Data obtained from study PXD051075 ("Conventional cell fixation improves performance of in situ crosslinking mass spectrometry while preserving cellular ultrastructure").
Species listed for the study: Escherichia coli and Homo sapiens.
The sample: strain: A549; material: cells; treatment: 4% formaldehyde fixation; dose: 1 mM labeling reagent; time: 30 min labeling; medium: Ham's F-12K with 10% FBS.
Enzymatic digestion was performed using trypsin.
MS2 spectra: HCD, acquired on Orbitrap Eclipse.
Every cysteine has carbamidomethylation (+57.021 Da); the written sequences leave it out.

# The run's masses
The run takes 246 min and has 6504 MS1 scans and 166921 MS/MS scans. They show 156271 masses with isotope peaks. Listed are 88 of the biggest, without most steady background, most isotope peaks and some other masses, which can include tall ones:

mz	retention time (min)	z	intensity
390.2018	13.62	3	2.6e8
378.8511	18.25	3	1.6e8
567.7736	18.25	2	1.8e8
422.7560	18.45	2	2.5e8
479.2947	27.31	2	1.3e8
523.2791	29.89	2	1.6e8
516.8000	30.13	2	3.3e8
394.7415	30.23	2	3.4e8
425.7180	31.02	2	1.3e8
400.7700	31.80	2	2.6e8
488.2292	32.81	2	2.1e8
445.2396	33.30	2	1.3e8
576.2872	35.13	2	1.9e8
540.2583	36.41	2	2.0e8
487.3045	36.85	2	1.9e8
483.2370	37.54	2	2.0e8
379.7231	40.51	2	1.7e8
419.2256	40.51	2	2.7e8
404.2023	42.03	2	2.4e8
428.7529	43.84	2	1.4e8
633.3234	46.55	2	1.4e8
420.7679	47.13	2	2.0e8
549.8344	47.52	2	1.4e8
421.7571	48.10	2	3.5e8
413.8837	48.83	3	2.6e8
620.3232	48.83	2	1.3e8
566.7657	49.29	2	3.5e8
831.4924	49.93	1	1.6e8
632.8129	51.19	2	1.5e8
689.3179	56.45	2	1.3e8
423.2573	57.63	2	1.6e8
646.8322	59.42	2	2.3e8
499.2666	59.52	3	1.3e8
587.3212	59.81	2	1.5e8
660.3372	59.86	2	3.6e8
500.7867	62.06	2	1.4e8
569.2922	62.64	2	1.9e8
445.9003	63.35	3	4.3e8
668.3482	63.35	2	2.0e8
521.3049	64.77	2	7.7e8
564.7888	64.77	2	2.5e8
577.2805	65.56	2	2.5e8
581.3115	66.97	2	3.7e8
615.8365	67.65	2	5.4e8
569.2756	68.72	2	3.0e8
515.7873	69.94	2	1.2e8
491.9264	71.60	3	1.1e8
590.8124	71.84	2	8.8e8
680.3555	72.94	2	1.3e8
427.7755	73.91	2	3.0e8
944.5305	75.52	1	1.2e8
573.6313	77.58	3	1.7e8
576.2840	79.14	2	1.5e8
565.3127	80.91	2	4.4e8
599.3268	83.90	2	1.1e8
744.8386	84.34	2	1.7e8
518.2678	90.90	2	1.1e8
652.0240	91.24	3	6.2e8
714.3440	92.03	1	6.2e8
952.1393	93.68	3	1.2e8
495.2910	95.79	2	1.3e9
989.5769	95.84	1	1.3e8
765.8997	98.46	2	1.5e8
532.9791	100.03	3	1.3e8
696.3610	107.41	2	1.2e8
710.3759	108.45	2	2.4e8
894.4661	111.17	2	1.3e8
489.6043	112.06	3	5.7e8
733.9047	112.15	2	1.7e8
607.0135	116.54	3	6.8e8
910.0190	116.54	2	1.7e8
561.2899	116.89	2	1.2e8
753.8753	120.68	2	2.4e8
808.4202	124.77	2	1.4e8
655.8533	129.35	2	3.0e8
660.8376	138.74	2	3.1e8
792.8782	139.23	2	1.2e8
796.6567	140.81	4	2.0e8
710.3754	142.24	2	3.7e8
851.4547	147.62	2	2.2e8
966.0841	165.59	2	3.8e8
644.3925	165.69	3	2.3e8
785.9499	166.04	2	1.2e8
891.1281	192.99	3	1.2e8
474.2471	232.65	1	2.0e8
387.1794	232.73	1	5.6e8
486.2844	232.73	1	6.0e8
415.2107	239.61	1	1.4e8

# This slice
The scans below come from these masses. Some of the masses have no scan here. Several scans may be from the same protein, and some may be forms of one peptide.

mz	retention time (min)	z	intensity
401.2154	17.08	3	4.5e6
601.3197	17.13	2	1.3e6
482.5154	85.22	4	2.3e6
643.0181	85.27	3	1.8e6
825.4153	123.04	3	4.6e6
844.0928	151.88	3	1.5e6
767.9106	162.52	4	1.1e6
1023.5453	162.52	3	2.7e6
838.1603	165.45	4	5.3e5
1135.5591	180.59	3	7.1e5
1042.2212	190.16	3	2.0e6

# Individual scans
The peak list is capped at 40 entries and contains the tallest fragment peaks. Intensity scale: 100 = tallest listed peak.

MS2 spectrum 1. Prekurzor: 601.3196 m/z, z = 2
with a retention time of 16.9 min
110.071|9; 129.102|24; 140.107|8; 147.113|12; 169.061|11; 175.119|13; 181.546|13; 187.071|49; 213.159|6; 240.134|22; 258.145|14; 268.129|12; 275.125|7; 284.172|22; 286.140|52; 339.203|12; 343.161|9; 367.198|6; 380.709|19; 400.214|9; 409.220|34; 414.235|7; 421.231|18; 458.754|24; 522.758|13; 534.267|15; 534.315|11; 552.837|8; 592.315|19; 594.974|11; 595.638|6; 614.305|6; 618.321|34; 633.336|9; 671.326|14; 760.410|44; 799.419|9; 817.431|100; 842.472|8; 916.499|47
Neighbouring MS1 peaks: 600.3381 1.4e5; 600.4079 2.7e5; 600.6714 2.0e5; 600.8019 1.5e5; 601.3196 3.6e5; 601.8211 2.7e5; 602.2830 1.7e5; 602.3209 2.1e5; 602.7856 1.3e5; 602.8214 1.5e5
Interpretation: EGVVGPELHHK
Confidence: secure, 99%
Annotated peaks:
- 110.071: H immonium
- 129.102: y1-H2O
- 147.113: y1
- 169.061: b2-H2O
- 187.071: b2
- 258.145: a3
- 268.129: b3-H2O
- 275.125: int. HH
- 284.172: y2
- 286.140: b3
- 367.198: b4-H2O
- 380.709: y6^2+
- 400.214: y7-H2O^2+
- 409.220: y7^2+
- 421.231: y3
- 458.754: y8^2+
- 534.315: y4
- 592.315: precursor-H2O^2+
- 614.305: int. PELHH
- 760.410: y6
- 799.419: y7-H2O
- 817.431: y7
- 916.499: y8

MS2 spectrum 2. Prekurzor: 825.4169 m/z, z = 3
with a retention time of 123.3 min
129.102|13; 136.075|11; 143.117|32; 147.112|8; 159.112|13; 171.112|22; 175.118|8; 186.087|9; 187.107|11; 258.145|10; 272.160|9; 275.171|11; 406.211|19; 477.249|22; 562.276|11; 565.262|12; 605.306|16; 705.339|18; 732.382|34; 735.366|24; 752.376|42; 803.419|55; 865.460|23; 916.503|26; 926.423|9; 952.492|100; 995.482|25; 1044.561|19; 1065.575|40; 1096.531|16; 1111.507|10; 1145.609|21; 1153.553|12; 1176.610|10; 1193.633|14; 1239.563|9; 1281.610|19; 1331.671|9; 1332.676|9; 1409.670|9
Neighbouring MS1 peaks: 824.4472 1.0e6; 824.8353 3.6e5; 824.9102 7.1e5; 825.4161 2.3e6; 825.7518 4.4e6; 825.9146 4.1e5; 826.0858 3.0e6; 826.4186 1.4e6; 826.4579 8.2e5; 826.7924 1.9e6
Interpretation: AVTGYKDPYTGQQISLFQAMQK
Confidence: secure, 99%
Annotated peaks:
- 129.102: y1-H2O
- 136.075: Y immonium
- 143.117: a2
- 147.112: y1
- 171.112: b2
- 186.087: int. GQ
- 258.145: y2-NH3
- 272.160: b3
- 275.171: y2
- 406.211: y3
- 477.249: y4
- 605.306: y5
- 705.339: b13^2+
- 735.366: b7
- 752.376: y6
- 865.460: y7
- 952.492: y8
- 995.482: b9
- 1065.575: y9
- 1096.531: b10
- 1153.553: b11
- 1176.610: y10-NH3
- 1193.633: y10
- 1281.610: b12
- 1409.670: b13
Likely co-fragmented peptide: SVMDATQIAGLNCLR, charge 2, m/z 824.91; its peaks: y1 175.118, b2 187.107, y4 562.276, y6 732.382, y7 803.419, y8 916.503, y9 1044.561, y10 1145.609, y12 1331.671

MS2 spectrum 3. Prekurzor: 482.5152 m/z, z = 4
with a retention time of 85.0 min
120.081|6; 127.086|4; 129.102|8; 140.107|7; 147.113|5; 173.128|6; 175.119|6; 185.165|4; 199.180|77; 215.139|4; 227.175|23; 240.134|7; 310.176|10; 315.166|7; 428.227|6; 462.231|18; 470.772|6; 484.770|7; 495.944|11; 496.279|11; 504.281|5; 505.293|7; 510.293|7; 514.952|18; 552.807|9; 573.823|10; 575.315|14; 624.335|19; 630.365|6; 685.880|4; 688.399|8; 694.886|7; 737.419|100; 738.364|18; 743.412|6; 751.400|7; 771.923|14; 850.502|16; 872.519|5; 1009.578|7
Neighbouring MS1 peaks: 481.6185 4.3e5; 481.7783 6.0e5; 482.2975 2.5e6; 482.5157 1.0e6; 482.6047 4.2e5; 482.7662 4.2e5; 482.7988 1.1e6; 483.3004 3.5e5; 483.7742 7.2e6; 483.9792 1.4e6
Relative to scan 1, this peptide measures about 725.41 Da heavier. Moved by the same mass, divided by the ion's charge: scan 1's y1 to 872.519 (y7 here), y2 to 1009.578 (y8 here), y6^2+ to 743.412 (y12^2+ here), y7^2+ to 771.923 (y13^2+ here).
Interpretation: EGVVGPELHHK(prop)LLSAER
Confidence: probable, 90%
Annotated peaks:
- 175.119: y1
- 462.231: y4
- 495.944: y12^3+
- 496.279: y12^3+ M+1
- 505.293: y8^2+
- 514.952: y13^3+
- 573.823: y9^2+
- 575.315: y5
- 630.365: y10^2+
- 685.880: y11-H2O^2+
- 688.399: y6
- 694.886: y11^2+
- 743.412: y12^2+
- 771.923: y13^2+
- 872.519: y7
- 1009.578: y8

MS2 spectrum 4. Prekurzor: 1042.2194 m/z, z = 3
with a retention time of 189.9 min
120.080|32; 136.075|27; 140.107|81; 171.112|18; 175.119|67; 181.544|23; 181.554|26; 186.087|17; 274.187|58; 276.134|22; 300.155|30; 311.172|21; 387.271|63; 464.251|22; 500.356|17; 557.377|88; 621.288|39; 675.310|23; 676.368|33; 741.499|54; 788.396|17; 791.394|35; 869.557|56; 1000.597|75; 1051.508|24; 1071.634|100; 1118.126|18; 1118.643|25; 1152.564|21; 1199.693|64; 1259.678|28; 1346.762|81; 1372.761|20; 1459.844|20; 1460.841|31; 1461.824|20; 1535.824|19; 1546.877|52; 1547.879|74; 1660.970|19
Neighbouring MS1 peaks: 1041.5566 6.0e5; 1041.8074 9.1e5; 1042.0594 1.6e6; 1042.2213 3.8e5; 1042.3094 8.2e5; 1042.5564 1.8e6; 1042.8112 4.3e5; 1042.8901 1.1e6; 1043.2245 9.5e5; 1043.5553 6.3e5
Interpretation: AVTGYK(prop)DPYTGQQISLFQAMQK(prop)GLIVR
Confidence: probable, 90%
Annotated peaks:
- 120.080: F immonium
- 136.075: Y immonium
- 171.112: b2
- 175.119: y1
- 186.087: int. GQ
- 274.187: y2
- 276.134: int. FQ
- 300.155: int. K(prop)D
- 311.172: b4-H2O
- 387.271: y3
- 500.356: y4
- 557.377: y5
- 675.310: int. PYTGQQ
- 676.368: b6
- 741.499: y6
- 791.394: b7
- 869.557: y7
- 1000.597: y8
- 1051.508: b9
- 1071.634: y9
- 1152.564: b10
- 1199.693: y10
- 1346.762: y11
- 1459.844: y12
- 1460.841: y12 M+1
- 1546.877: y13
- 1547.879: y13 M+1

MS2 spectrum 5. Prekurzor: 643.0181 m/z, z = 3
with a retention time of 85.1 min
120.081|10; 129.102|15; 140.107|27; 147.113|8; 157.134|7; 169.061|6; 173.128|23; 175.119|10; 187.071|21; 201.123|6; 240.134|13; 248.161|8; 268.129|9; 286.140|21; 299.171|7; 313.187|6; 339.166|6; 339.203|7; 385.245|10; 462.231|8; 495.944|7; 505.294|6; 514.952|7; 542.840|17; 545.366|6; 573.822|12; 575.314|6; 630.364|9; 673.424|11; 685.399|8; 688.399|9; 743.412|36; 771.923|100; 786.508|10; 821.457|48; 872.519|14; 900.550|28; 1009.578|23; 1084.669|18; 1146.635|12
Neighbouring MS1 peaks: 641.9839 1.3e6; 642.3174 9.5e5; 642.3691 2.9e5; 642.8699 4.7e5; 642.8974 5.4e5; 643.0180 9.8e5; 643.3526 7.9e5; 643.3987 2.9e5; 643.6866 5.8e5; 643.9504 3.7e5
Same neutral mass as scan 3, at another charge and at about the same time. Shared peaks include scan 3's y6, y7, y8, y8^2+, y9^2+, y10^2+, y12^2+ and y13^2+.
Interpretation: EGVVGPELHHK(prop)LLSAER
Confidence: probable, 90%
Annotated peaks:
- 169.061: b2-H2O
- 173.128: int. LS-CO
- 175.119: y1
- 187.071: b2
- 201.123: int. LS
- 268.129: b3-H2O
- 286.140: b3
- 313.187: int. GVVG
- 385.245: int. LLSA
- 462.231: y4
- 505.294: y8^2+
- 573.822: y9^2+
- 575.314: y5
- 630.364: y10^2+
- 688.399: y6
- 743.412: y12^2+
- 771.923: y13^2+
- 821.457: y14^2+
- 872.519: y7
- 1009.578: y8
- 1146.635: y9

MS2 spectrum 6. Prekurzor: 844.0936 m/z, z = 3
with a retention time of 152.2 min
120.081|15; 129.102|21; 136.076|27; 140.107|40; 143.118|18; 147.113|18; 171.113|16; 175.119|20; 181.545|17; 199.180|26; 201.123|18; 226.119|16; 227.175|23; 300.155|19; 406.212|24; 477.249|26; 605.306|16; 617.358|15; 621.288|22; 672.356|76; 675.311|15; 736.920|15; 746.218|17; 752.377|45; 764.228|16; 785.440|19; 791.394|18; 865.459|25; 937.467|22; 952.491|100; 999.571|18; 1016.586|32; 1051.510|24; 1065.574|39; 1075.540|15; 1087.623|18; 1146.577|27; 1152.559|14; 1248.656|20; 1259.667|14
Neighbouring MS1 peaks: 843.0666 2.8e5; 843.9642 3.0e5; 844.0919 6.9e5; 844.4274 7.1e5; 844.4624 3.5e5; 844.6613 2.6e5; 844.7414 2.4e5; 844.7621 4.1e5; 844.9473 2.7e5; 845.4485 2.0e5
Compared with scan 2, the neutral mass is about 56.03 Da heavier. Recurring here: that scan's y1, y3, y4, y5, y6, y7, y8 and y9. Shifted by that mass: scan 2's b7 to 791.394, b9 to 1051.510, b10 to 1152.559.
Interpretation: AVTGYK(prop)DPYTGQQISLFQAMQK
Confidence: favoured, 75%
Annotated peaks:
- 120.081: F immonium
- 129.102: y1-H2O
- 136.076: Y immonium
- 143.118: a2
- 147.113: y1
- 171.113: b2
- 201.123: int. VT
- 300.155: int. K(prop)D
- 406.212: y3
- 477.249: y4
- 605.306: y5
- 675.311: int. PYTGQQ
- 752.377: y6
- 791.394: b7
- 865.459: y7
- 952.491: y8
- 1051.510: b9
- 1065.574: y9
- 1152.559: b10

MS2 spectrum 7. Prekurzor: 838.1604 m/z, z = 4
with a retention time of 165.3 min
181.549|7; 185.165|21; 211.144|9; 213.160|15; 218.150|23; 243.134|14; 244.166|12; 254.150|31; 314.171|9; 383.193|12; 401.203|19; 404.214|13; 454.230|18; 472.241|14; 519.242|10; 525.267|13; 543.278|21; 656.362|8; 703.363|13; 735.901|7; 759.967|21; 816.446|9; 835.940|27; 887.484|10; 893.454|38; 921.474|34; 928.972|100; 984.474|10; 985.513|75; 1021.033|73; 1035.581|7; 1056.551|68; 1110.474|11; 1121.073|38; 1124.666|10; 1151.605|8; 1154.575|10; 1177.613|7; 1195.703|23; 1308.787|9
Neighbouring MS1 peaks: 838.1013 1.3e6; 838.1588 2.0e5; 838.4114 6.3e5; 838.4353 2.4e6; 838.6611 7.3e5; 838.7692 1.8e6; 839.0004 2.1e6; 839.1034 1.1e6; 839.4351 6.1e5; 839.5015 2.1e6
Interpretation: VLADPSDDTKGFFDPNTHEN(deam)LTYLQLLER
Confidence: outside chance, 30%
Also possible: VLADPSDDTKGFFDPN(deam)THENLTYLQLLER (outside chance, 25%)
Annotated peaks for the first candidate:
- 185.165: a2
- 213.160: b2
- 921.474: y15^2+
- 984.474: y25^3+
- 1035.581: y8
- 1154.575: y19^2+

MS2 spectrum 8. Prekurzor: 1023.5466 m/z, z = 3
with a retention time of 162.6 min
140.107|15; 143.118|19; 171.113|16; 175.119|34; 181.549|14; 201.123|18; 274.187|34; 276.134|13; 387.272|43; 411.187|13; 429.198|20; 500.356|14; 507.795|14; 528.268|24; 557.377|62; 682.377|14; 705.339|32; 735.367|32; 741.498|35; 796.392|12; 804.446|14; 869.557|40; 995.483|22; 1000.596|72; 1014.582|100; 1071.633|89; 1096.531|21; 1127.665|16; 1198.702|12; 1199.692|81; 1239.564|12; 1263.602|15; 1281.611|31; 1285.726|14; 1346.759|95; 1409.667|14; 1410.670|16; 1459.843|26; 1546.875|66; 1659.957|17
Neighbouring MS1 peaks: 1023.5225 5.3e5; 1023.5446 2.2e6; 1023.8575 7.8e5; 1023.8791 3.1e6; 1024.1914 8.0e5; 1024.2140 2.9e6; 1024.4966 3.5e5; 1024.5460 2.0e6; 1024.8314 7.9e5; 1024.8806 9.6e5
Against scan 4, the neutral mass is about 56.02 Da lighter. Shared peaks include that scan's y6, y7, y8, y9, y10, y11, y12 and y13. Shifted by that mass: scan 4's b7 to 735.367, b9 to 995.483, b10 to 1096.531.
Interpretation: AVTGYKDPYTGQQISLFQAMQK(prop)GLIVR
Confidence: probable, 90%
Annotated peaks:
- 143.118: a2
- 171.113: b2
- 175.119: y1
- 201.123: int. VT
- 274.187: y2
- 276.134: int. FQ
- 387.272: y3
- 500.356: y4
- 557.377: y5
- 705.339: b13^2+
- 735.367: b7
- 741.498: y6
- 796.392: b15-H2O^2+
- 869.557: y7
- 995.483: b9
- 1000.596: y8
- 1071.633: y9
- 1096.531: b10
- 1199.692: y10
- 1263.602: b12-H2O
- 1281.611: b12
- 1346.759: y11
- 1409.667: b13
- 1410.670: b13 M+1
- 1459.843: y12
- 1546.875: y13
- 1659.957: y14

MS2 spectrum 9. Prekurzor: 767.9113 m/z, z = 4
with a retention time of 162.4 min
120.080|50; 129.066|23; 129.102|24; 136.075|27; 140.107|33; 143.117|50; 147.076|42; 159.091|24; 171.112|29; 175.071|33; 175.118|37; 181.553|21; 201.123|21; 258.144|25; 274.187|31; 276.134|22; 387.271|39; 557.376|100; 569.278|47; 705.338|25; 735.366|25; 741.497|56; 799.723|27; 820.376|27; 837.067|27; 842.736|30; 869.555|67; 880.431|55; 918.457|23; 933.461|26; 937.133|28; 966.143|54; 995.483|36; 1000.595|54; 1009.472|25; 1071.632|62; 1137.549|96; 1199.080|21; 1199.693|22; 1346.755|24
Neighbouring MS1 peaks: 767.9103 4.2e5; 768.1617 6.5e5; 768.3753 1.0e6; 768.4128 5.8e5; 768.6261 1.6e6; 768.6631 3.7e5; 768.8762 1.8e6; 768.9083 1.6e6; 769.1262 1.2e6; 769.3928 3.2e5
Same neutral mass as scan 8, in a different charge state and at about the same time. Shared peaks include that scan's y3, y5, y6, y7, y8, y9, y10 and y11.
Interpretation: AVTGYKDPYTGQQISLFQAMQK(prop)GLIVR
Confidence: probable, 90%
Annotated peaks:
- 120.080: F immonium
- 136.075: Y immonium
- 143.117: a2
- 171.112: b2
- 175.118: y1
- 201.123: int. VT
- 258.144: int. VTG
- 274.187: y2
- 276.134: int. FQ
- 387.271: y3
- 557.376: y5
- 705.338: b13^2+
- 735.366: b7
- 741.497: y6
- 869.555: y7
- 995.483: b9
- 1000.595: y8
- 1071.632: y9
- 1199.693: y10
- 1346.755: y11

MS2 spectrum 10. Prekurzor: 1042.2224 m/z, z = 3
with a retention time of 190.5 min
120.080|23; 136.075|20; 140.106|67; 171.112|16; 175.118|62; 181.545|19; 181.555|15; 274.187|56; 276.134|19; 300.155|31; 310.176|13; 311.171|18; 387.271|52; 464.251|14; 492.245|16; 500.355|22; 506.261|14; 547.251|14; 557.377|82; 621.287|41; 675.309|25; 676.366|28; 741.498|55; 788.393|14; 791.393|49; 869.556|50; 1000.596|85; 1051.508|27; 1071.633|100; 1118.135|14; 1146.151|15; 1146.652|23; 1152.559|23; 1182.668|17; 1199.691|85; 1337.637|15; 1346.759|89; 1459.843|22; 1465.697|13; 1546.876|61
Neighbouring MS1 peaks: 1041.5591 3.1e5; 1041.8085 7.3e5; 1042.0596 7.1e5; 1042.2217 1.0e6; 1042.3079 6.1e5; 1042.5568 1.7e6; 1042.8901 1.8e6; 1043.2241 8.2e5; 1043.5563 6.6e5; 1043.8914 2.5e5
The same precursor as scan 4. The peaks in common include that scan's y6, y7, y8, y9, y10, y11, y12 and y13.
Interpretation: AVTGYK(prop)DPYTGQQISLFQAMQK(prop)GLIVR
Confidence: probable, 90%
Annotated peaks:
- 120.080: F immonium
- 136.075: Y immonium
- 171.112: b2
- 175.118: y1
- 274.187: y2
- 276.134: int. FQ
- 300.155: int. K(prop)D
- 311.171: b4-H2O
- 387.271: y3
- 464.251: a5
- 492.245: b5
- 500.355: y4
- 506.261: int. TGYK(prop)
- 547.251: int. PYTGQ
- 557.377: y5
- 675.309: int. PYTGQQ
- 676.366: b6
- 741.498: y6
- 791.393: b7
- 869.556: y7
- 1000.596: y8
- 1051.508: b9
- 1071.633: y9
- 1152.559: b10
- 1182.668: y10-NH3
- 1199.691: y10
- 1337.637: b12
- 1346.759: y11
- 1459.843: y12
- 1465.697: b13
- 1546.876: y13

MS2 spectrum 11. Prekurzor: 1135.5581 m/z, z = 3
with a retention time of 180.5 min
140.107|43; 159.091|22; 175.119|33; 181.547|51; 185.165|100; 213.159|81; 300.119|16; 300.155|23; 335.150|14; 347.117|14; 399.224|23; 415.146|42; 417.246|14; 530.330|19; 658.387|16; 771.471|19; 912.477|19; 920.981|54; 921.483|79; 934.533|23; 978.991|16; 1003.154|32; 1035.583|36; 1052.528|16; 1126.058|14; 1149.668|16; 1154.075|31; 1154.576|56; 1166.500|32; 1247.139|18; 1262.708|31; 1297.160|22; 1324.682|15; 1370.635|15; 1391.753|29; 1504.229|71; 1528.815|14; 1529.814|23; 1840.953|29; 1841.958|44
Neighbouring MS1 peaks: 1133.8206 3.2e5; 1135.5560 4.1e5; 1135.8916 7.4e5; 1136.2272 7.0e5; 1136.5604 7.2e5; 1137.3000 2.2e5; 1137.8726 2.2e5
Interpretation: VLADPSDDTK(prop)GFFDPNTHENLTYLQLLER
Confidence: probable, 85%
Annotated peaks:
- 175.119: y1
- 185.165: a2
- 213.159: b2
- 300.119: int. DPS
- 300.155: int. LAD
- 399.224: b4
- 415.146: int. DPSD
- 417.246: y3
- 530.330: y4
- 658.387: y5
- 771.471: y6
- 920.981: y15^2+
- 921.483: y15^2+ M+1
- 934.533: y7
- 1035.583: y8
- 1154.075: y19^2+
- 1154.576: y19^2+ M+1
- 1262.708: y10
- 1391.753: y11
- 1528.815: y12
- 1529.814: y12 M+1
- 1840.953: y15
- 1841.958: y15 M+1

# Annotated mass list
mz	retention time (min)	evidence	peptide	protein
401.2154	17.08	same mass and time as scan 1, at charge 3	EGVVGPELHHK	PLEC
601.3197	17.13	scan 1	EGVVGPELHHK	PLEC
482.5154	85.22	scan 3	EGVVGPELHHK(prop)LLSAER	PLEC
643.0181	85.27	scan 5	EGVVGPELHHK(prop)LLSAER	PLEC
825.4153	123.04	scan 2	AVTGYKDPYTGQQISLFQAMQK	PLEC
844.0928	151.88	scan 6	AVTGYK(prop)DPYTGQQISLFQAMQK (uncertain)	PLEC, if the peptide is right
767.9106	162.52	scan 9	AVTGYKDPYTGQQISLFQAMQK(prop)GLIVR	PLEC
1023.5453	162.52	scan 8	AVTGYKDPYTGQQISLFQAMQK(prop)GLIVR	PLEC
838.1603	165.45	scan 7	VLADPSDDTKGFFDPNTHEN(deam)LTYLQLLER (only a guess)	PLEC, if the peptide is right
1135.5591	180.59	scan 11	VLADPSDDTK(prop)GFFDPNTHENLTYLQLLER	PLEC
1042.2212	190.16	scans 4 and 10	AVTGYK(prop)DPYTGQQISLFQAMQK(prop)GLIVR	PLEC

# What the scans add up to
- Scans 1, 2, 3, 4, 5, 8, 9, 10 and 11: 5 peptides of Plectin (PLEC, Q15149). These scans cover residues 2893-2936 and 2979-3007 of its 4684 residues. Scans 6 and 7 may belong here too.